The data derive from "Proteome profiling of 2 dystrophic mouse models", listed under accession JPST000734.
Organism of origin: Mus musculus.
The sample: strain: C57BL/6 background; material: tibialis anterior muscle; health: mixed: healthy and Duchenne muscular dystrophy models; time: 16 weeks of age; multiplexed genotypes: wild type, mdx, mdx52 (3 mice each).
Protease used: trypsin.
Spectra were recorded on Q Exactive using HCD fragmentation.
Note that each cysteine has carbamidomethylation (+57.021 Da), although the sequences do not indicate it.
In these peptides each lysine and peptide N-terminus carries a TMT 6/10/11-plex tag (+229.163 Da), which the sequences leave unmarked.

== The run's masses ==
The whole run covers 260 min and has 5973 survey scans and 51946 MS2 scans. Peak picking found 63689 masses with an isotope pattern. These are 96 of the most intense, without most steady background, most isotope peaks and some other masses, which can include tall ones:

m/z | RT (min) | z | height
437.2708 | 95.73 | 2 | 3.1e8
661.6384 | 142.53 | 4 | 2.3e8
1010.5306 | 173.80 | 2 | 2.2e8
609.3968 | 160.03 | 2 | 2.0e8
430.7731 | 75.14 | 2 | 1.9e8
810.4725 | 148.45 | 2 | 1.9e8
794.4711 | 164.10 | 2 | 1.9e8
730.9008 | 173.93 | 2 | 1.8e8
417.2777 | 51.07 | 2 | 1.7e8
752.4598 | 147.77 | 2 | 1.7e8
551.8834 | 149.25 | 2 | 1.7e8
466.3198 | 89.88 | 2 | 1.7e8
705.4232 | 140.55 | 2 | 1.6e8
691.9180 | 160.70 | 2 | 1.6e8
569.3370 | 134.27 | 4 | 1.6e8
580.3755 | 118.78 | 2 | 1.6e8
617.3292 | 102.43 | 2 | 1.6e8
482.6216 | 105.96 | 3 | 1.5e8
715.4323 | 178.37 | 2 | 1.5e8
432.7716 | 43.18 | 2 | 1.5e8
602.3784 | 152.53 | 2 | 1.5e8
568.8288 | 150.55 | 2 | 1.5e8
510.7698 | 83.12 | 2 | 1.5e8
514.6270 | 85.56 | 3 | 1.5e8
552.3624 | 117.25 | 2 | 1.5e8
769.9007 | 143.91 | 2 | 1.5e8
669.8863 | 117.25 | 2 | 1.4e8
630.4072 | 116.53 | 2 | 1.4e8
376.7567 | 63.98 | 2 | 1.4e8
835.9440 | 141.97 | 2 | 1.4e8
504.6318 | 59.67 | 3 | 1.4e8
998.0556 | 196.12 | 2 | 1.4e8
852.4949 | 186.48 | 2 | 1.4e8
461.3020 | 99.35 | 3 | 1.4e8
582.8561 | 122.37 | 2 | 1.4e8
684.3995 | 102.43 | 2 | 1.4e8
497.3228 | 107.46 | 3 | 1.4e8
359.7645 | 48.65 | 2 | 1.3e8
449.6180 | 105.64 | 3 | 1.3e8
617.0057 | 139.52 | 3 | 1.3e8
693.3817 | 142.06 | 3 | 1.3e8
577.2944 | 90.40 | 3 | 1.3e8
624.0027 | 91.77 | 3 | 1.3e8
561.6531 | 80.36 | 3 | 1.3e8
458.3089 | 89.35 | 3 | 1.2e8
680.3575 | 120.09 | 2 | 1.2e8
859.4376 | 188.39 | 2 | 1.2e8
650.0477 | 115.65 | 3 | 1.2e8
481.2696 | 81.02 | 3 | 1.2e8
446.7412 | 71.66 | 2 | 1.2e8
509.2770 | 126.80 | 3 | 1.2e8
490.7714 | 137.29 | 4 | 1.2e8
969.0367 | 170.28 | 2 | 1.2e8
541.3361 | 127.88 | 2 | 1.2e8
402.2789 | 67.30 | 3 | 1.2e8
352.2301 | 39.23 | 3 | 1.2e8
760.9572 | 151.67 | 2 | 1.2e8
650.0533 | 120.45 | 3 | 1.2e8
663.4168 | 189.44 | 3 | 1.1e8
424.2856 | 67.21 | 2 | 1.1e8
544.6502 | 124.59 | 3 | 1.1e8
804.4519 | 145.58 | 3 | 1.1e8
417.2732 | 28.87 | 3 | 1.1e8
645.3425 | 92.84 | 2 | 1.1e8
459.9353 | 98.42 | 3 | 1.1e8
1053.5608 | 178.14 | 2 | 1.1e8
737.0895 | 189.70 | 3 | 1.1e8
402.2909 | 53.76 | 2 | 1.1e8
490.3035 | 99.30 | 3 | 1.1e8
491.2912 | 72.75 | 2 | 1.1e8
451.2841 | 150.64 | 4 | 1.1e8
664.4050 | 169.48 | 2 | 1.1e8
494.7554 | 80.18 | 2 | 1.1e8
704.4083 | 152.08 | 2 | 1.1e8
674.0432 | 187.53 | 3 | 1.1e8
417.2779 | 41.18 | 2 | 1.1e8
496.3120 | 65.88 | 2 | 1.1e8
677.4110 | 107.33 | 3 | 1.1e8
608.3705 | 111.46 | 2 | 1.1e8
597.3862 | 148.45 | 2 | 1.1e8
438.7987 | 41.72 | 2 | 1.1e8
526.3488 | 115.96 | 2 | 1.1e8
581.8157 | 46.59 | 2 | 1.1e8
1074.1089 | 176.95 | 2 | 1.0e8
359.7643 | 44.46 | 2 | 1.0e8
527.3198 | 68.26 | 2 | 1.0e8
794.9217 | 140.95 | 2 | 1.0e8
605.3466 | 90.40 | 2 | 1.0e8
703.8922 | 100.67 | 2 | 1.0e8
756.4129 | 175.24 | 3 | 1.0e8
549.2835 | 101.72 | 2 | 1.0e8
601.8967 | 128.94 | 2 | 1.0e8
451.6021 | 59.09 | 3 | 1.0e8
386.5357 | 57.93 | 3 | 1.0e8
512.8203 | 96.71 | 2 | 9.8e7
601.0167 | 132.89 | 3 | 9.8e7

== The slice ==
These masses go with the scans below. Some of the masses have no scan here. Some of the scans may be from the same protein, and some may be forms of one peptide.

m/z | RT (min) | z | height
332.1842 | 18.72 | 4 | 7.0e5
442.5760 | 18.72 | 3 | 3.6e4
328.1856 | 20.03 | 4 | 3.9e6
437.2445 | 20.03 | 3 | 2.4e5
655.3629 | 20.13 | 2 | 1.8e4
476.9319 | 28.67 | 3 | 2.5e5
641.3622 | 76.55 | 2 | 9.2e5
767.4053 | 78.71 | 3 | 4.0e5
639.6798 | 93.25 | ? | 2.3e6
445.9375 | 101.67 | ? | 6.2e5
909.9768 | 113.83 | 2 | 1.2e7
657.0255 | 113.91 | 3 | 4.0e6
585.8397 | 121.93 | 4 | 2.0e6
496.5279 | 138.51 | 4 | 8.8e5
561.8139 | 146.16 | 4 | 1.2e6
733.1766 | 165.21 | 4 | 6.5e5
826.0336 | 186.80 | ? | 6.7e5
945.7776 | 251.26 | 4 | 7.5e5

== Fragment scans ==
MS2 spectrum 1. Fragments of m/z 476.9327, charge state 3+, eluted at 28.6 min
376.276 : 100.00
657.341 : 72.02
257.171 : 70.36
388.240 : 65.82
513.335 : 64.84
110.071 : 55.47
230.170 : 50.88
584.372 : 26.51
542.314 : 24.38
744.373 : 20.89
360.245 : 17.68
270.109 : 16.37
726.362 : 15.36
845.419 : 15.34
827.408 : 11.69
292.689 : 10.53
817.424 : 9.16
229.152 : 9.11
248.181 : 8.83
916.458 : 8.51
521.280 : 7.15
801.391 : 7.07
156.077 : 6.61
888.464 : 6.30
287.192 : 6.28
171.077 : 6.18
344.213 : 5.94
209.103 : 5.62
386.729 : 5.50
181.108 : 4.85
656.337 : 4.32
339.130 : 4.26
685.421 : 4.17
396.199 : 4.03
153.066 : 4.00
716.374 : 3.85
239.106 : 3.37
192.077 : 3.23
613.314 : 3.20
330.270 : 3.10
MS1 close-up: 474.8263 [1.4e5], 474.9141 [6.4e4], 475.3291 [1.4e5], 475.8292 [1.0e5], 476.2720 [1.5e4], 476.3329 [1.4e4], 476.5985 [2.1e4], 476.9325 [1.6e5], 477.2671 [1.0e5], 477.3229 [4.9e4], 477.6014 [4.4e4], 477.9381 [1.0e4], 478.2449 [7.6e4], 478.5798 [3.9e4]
Candidate peptides:
* GTPGDSTAHK [0.99]
Explained peaks: imm(H) = 110.071, int. AH-CO = 181.108, int. AH = 209.103, tag ion = 230.170, y2++ = 257.171, int. PGD = 270.109, b1+ = 287.192, y3++ = 292.689, a2+ = 360.245, y1+ = 376.276, y5++ = 386.729, b2+ = 388.240, y2+ = 513.335, y8++ = 521.280, b4+ = 542.314, y3+ = 584.372, b5+ = 657.341, y4+ = 685.421, a6+ = 716.374, b6-H2O+ = 726.362, b6+ = 744.373, a7+ = 817.424, b7-H2O+ = 827.408, b7+ = 845.419, a8+ = 888.464, b8+ = 916.458

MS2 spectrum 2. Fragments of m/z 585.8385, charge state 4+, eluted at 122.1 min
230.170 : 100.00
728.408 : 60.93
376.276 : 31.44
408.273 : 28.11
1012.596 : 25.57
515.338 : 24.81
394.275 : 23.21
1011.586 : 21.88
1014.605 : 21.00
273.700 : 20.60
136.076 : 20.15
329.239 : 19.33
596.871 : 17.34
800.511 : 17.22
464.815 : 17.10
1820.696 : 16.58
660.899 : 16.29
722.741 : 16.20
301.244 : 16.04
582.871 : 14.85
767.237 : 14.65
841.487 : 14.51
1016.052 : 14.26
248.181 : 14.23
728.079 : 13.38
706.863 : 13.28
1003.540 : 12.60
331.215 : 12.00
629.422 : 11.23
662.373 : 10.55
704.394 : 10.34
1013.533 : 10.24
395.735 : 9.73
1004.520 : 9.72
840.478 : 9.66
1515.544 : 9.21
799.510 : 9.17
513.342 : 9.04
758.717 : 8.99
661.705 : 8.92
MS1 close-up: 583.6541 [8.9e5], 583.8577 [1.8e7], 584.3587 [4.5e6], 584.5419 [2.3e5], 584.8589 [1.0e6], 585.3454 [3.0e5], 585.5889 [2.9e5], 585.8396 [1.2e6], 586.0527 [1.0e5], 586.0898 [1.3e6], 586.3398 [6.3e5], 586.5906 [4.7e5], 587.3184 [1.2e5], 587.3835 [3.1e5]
Candidate peptides:
* VKELTYQTEEDR[Methyl]K [0.70]
* VKELTYQTEED[Methyl]RK [0.10]
* VKELTYQTEE[Methyl]DRK [0.05]
Same sequence; the site is what is uncertain.
Explained peaks (best match): imm(Y) = 136.076, tag ion = 230.170, y2++ = 273.700, a1+ = 301.244, b1+ = 329.239, y3++ = 331.215, y1+ = 376.276, y4++ = 395.735, b3++ = 408.273, b4++ = 464.815, b5++ = 515.338, b6++ = 596.871, b7++ = 660.899, y9++ = 706.863

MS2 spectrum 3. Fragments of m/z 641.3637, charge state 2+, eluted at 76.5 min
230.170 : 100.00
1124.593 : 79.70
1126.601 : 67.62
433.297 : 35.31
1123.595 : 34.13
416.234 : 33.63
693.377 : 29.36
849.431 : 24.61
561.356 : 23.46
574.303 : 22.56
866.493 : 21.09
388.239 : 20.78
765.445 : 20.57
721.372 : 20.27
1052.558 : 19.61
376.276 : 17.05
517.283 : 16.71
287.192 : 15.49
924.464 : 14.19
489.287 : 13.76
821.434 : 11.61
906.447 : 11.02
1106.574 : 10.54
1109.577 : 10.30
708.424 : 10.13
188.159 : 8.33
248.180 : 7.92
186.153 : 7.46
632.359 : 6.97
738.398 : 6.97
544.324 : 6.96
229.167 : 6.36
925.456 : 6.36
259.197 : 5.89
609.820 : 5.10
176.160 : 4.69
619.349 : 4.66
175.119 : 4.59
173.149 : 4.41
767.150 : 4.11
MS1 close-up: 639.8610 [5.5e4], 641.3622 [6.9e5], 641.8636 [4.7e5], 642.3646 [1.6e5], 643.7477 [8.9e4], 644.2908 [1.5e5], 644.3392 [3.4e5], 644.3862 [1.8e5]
Candidate peptides:
* GETGFQGK [0.99]
Explained peaks: tag ion = 230.170, a1+ = 259.197, b1+ = 287.192, y1+ = 376.276, a2+ = 388.239, b2+ = 416.234, y2+ = 433.297, a3+ = 489.287, b3+ = 517.283, y3-NH3+ = 544.324, y3+ = 561.356, b4+ = 574.303, precursor-H2O++ = 632.359, a5+ = 693.377, y4+ = 708.424, b5+ = 721.372, y5+ = 765.445, a6+ = 821.434, b6+ = 849.431, y6+ = 866.493, b7+ = 906.447

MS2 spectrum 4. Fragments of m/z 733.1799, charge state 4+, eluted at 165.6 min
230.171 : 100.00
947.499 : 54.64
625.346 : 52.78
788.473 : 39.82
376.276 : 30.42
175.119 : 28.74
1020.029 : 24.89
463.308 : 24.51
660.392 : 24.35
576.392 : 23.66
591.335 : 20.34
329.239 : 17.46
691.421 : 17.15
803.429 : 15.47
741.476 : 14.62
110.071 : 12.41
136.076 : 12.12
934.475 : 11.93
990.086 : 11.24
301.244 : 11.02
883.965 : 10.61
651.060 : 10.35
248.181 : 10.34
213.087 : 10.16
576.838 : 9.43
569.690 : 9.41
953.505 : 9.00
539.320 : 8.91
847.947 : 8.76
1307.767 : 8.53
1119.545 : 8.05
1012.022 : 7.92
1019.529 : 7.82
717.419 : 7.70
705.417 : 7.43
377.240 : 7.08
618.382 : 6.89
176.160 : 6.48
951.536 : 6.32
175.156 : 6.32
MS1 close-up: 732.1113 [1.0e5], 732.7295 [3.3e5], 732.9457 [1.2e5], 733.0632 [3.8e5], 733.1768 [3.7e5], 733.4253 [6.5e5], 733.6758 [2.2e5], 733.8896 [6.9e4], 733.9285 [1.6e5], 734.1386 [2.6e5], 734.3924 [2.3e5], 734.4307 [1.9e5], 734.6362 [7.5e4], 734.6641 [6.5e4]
Candidate peptides:
* FKLNYKPQEE[Methyl]YPDLSK [0.45]
* FKLNYKPQE[Methyl]EYPDLSK [0.45]
Same sequence; the site is what is uncertain.
Explained peaks (best match): imm(Y) = 136.076, tag ion = 230.171, y1+ = 376.276, b1+ = 377.240, y2+ = 463.308, b8+++ = 569.690, y3+ = 576.392, int. YKP = 618.382, b10+++ = 660.392, y4+ = 691.421, b6++ = 741.476, y5+ = 788.473, y6+ = 951.536, b10++ = 990.086

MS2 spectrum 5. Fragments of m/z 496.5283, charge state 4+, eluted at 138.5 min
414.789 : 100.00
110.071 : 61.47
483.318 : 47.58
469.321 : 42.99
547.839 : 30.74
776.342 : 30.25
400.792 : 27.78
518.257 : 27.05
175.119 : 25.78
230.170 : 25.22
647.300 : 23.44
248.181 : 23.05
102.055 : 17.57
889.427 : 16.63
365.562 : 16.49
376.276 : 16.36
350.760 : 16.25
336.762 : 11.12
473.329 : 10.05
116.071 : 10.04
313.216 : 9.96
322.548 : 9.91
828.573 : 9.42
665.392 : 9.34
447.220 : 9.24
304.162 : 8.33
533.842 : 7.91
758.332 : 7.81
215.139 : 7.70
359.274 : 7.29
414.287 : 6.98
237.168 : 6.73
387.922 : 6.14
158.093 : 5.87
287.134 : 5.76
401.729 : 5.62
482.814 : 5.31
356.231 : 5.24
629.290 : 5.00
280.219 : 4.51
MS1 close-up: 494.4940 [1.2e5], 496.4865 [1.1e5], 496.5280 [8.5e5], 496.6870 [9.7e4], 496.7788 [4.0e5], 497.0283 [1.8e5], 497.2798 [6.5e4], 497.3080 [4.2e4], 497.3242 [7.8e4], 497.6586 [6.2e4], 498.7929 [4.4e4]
Candidate peptides:
* KIQHELEEAE[Methyl]ER [0.45]
* KLQHELEEAE[Methyl]ER [0.45]
I/L variants: identical fragment masses.
Explained peaks (best match): imm(E) = 102.055, imm(H) = 110.071, y1-NH3+ = 158.093, y1+ = 175.119, tag ion = 230.170, y2-NH3+ = 287.134, y2+ = 304.162, b4+++ = 322.548, b2++ = 350.760, b5+++ = 365.562, b3++ = 414.789, y3+ = 447.220, b4++ = 483.318, y4+ = 518.257, b5++ = 547.839, y5-H2O+ = 629.290, y5+ = 647.300, y6-H2O+ = 758.332, y6+ = 776.342, b3+ = 828.573, y7+ = 889.427

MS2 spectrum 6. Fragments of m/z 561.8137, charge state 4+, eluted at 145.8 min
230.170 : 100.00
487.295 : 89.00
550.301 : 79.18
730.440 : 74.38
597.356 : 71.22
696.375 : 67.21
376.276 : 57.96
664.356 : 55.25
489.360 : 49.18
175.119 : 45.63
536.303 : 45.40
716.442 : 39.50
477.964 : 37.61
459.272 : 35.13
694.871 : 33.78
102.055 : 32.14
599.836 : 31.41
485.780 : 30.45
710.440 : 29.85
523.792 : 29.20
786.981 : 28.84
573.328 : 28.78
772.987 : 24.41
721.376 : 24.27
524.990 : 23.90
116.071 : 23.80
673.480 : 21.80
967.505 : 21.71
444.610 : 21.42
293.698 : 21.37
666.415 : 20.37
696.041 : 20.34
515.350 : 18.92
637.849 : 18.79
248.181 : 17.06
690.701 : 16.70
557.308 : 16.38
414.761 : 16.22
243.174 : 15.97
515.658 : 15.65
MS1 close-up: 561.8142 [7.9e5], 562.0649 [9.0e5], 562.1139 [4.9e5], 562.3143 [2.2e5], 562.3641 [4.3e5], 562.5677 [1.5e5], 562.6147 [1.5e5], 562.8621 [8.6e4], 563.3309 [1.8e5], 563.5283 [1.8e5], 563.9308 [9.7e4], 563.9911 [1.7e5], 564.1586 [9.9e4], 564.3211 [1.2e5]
Candidate peptides:
* VRELENEVENE[Methyl]QKR [0.85]
Explained peaks: imm(E) = 102.055, y1+ = 175.119, tag ion = 230.170, b2++ = 243.174, y5++ = 459.272, b6++ = 485.780, y2-NH3+ = 515.350, y6++ = 523.792, b7++ = 550.301, precursor-H2O++++ = 557.308, y7++ = 573.328, b3-NH3+ = 597.356, b8++ = 599.836, y8++ = 637.849, b9++ = 664.356, y9++ = 694.871, b4-NH3+ = 710.440, b10++ = 721.376

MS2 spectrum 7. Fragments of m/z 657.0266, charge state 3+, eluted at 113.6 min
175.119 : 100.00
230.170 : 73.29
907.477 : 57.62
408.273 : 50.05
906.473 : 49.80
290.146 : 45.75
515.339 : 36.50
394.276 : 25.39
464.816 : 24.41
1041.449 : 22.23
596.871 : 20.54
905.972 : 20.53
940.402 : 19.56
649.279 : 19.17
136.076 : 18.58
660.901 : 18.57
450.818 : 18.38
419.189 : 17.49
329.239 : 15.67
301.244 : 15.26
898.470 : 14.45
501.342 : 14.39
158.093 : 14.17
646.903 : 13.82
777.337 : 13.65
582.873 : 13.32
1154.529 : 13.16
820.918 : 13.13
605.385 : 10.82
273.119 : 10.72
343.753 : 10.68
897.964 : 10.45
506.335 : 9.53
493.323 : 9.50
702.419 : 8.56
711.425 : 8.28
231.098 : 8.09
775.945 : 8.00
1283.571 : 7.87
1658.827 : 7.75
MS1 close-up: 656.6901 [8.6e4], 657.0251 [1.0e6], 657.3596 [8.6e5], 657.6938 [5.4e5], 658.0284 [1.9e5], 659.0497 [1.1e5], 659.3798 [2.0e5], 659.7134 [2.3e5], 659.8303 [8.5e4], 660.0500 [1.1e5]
Candidate peptides:
* VKELTYQTEEDR [0.99]
Explained peaks: imm(Y) = 136.076, y1-NH3+ = 158.093, y1+ = 175.119, tag ion = 230.170, int. TE = 231.098, y2-NH3+ = 273.119, y2+ = 290.146, a1+ = 301.244, b1+ = 329.239, b2++ = 343.753, b3++ = 408.273, y3+ = 419.189, b4++ = 464.816, b5-H2O++ = 506.335, b5++ = 515.339, b6++ = 596.871, y5+ = 649.279, b7++ = 660.901, b8-H2O++ = 702.419, b8++ = 711.425, b9++ = 775.945, y6+ = 777.337, y11++ = 820.918, y7+ = 940.402, y8+ = 1041.449, y9+ = 1154.529, y10+ = 1283.571

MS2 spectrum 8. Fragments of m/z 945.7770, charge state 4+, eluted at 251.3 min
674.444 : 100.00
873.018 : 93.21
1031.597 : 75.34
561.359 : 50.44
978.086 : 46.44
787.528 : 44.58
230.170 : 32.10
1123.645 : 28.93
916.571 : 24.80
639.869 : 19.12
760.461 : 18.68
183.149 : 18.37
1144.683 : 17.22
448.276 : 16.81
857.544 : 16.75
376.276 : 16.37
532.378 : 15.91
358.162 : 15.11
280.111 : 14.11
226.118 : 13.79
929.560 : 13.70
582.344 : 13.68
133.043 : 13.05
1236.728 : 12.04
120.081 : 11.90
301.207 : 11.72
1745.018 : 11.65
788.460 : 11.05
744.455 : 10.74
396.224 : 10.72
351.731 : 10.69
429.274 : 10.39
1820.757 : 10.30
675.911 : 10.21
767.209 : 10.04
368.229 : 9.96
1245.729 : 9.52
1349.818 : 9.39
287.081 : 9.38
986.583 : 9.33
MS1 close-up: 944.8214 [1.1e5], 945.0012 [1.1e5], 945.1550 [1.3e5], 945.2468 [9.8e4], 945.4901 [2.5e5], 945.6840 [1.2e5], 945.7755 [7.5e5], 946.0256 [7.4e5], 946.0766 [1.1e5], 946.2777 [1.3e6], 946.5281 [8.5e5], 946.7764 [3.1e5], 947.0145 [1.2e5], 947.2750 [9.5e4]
Candidate peptides:
* AFLLIEDLTGSCFEPLPQGLLLHELPDRK [0.99]
Explained peaks: imm(F) = 120.081, imm(C(cam)) = 133.043, int. PQ = 226.118, tag ion = 230.170, b1+ = 301.207, int. IED = 358.162, y1+ = 376.276, int. LPQG = 396.224, y5++ = 429.274, b2+ = 448.276, y2+ = 532.378, b3+ = 561.359, y13+++ = 582.344, b4+ = 674.444, y4+ = 744.455, y11++ = 760.461, b5+ = 787.528, y5+ = 857.544, y13++ = 873.018, b6+ = 916.571, y14++ = 929.560, y15++ = 978.086, y6+ = 986.583, b7+ = 1031.597, y7+ = 1123.645, b8+ = 1144.683, y8+ = 1236.728, b9+ = 1245.729, y9+ = 1349.818, y13+ = 1745.018

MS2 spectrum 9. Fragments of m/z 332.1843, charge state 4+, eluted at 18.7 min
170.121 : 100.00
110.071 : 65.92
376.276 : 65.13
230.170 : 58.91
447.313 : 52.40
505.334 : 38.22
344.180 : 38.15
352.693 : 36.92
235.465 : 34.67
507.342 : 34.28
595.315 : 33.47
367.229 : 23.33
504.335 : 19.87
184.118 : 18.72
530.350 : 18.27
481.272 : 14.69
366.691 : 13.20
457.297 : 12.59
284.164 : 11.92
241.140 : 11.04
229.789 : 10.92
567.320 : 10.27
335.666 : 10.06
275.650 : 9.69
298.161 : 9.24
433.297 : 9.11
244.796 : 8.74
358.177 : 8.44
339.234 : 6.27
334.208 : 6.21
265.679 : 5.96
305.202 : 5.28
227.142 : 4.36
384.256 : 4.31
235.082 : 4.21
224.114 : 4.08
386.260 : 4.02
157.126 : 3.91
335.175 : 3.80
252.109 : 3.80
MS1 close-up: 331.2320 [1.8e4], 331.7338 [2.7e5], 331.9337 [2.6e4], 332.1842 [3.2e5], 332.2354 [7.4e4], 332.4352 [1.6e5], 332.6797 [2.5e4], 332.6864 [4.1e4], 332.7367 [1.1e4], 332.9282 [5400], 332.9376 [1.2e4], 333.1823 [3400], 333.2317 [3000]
Candidate peptides:
* HNNHM[Oxidation]AK [0.99]
Explained peaks: imm(H) = 110.071, b1++ = 184.118, int. NH-CO = 224.114, tag ion = 230.170, b2++ = 241.140, b4+++ = 244.796, int. NH = 252.109, b3++ = 298.161, a1+ = 339.234, b4-NH3++ = 358.177, b4++ = 366.691, b1+ = 367.229, y1+ = 376.276, y2+ = 447.313, b2+ = 481.272, y3-CH4SO+ = 530.350, a3+ = 567.320, b3+ = 595.315

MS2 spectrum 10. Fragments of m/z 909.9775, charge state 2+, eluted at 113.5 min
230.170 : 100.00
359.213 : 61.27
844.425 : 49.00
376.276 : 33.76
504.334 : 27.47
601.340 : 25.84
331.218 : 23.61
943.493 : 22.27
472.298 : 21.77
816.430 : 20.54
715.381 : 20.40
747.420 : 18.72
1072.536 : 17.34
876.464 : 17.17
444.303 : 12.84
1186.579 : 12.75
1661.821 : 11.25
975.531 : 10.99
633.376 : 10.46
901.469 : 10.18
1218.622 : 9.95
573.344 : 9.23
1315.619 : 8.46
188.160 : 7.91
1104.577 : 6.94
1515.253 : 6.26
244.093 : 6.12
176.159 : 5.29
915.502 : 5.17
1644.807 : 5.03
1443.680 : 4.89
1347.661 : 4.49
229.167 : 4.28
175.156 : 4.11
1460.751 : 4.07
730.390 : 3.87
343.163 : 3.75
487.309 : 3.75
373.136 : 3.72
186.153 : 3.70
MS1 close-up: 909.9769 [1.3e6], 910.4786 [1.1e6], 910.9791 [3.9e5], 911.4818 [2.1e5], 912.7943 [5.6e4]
Candidate peptides:
* ELENEVENEQK [0.99]
Explained peaks: tag ion = 230.170, int. EN = 244.093, a1+ = 331.218, int. NEV = 343.163, b1+ = 359.213, int. ENE = 373.136, y1+ = 376.276, a2+ = 444.303, b2+ = 472.298, y2-NH3+ = 487.309, y2+ = 504.334, a3+ = 573.344, b3+ = 601.340, y3+ = 633.376, b4+ = 715.381, y4-NH3+ = 730.390, y4+ = 747.420, a5+ = 816.430, b5+ = 844.425, y5+ = 876.464, precursor-NH3++ = 901.469, a6+ = 915.502, b6+ = 943.493, y6+ = 975.531, b7+ = 1072.536, y7+ = 1104.577, b8+ = 1186.579, y8+ = 1218.622, b9+ = 1315.619, y9+ = 1347.661, b10+ = 1443.680, y10+ = 1460.751

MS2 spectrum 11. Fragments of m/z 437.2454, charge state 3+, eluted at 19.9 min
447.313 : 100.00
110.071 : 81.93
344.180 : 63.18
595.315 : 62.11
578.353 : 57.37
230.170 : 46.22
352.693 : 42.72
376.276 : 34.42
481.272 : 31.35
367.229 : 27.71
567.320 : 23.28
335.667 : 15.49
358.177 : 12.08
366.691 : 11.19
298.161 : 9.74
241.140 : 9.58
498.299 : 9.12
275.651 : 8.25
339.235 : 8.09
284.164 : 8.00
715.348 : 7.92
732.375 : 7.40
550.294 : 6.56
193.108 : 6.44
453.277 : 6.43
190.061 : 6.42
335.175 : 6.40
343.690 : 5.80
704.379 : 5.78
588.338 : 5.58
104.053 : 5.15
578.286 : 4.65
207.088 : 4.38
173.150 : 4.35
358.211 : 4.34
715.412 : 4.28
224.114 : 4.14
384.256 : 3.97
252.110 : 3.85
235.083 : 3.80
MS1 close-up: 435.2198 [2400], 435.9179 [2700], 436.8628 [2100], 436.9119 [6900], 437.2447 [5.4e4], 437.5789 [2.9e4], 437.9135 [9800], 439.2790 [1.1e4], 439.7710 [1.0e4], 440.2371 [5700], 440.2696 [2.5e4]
Against scan 9, the neutral mass is about 15.99 Da lighter. Shared peaks include scan 9's b1+, b2+, b2++, b3+, b3++, b4++, y1+ and y2+.
Candidate peptides:
* HNNHMAK [0.99]
Explained peaks: imm(M) = 104.053, imm(H) = 110.071, int. NH-CO = 224.114, tag ion = 230.170, b2++ = 241.140, int. NH = 252.110, b3++ = 298.161, a1+ = 339.235, b4-NH3++ = 358.177, y4++ = 358.211, b4++ = 366.691, b1+ = 367.229, y1+ = 376.276, y2+ = 447.313, a2+ = 453.277, b2+ = 481.272, a3+ = 567.320, b3-NH3+ = 578.286, y3+ = 578.353, b3+ = 595.315, a4+ = 704.379, b4-NH3+ = 715.348, y4+ = 715.412, b4+ = 732.375

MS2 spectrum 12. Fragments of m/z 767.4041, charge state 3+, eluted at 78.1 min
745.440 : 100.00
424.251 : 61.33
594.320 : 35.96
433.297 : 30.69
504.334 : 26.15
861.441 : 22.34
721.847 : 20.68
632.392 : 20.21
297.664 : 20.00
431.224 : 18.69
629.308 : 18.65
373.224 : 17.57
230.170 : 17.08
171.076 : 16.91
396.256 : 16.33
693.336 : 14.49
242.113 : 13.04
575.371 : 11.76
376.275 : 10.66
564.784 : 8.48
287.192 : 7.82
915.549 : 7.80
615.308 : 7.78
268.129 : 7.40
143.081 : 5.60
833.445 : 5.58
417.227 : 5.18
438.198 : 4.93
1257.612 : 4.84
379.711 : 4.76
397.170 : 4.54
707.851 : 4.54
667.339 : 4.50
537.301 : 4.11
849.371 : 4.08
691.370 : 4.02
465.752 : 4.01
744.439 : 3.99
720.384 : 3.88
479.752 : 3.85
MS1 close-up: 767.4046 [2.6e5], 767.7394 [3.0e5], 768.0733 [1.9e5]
Candidate peptides:
* GHP[Oxidation]GPP[Oxidation]GPP[Oxidation]GEQGLP[Oxidation]GAAGK [0.70]
Explained peaks: int. AA = 143.081, int. P[Oxidation]G = 171.076, tag ion = 230.170, int. P[Oxidation]GA = 242.113, int. P[Oxidation]GP = 268.129, b1+ = 287.192, b4++ = 297.664, y6++ = 373.224, y1+ = 376.275, a2+ = 396.256, int. PP[Oxidation]GE = 397.170, b2+ = 424.251, b7++ = 431.224, y2+ = 433.297, int. P[Oxidation]GPP[Oxidation]G = 438.198, b8++ = 479.752, y3+ = 504.334, b3+ = 537.301, b10++ = 564.784, y4+ = 575.371, b4+ = 594.320, b11++ = 629.308, y5+ = 632.392, b5+ = 691.370, b12++ = 693.336, y13++ = 720.384, b13++ = 721.847, y6+ = 745.440, a7+ = 833.445, b7+ = 861.441, y8+ = 915.549, b11+ = 1257.612

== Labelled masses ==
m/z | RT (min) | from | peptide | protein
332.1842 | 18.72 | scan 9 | HNNHM[Oxidation]AK | Ckm (or a close relative)
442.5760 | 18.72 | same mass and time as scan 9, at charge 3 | HNNHM[Oxidation]AK | Ckm (or a close relative)
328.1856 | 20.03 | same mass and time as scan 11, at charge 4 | HNNHMAK | Ckm (or a close relative)
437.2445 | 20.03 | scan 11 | HNNHMAK | Ckm (or a close relative)
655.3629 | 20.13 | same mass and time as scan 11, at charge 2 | HNNHMAK | Ckm (or a close relative)
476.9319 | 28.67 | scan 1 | GTPGDSTAHK | Map4
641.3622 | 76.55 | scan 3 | GETGFQGK | Col5a1 (or a close relative)
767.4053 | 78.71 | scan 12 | GHP[Oxidation]GPP[Oxidation]GPP[Oxidation]GEQGLP[Oxidation]GAAGK (uncertain) | Col5a1 (or a close relative), if the peptide is right
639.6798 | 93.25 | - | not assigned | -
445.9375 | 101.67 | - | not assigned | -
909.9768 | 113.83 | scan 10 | ELENEVENEQK | Myh4
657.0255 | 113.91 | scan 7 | VKELTYQTEEDR | Myh4 (or a close relative)
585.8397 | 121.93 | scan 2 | VKELTYQTEEDR[Methyl]K (site uncertain) | Myh4 (or a close relative)
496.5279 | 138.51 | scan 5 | KIQHELEEAE[Methyl]ER (I or L uncertain) | Myh4 (or a close relative)
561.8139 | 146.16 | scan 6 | VRELENEVENE[Methyl]QKR | Myh4
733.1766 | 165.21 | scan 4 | FKLNYKPQEE[Methyl]YPDLSK (site uncertain) | Ckm
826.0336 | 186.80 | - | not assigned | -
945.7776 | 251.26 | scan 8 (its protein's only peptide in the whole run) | AFLLIEDLTGSCFEPLPQGLLLHELPDRK | Fitm1 (rests on one peptide)

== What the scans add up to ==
- Scans 2, 5, 6, 7 and 10: 5 peptides of Myosin-4 (Myh4, Q5SX39). These scans cover residues 1823-1836, 1851-1863 and 1902-1913 of its 1939 residues. 3 of the peptides could also come from a close relative.
- Scans 4, 9 and 11: 2 peptides of Creatine kinase M-type (Ckm, P07310). These scans cover residues 10-32 of its 381 residues. 1 of the peptides could also come from a close relative.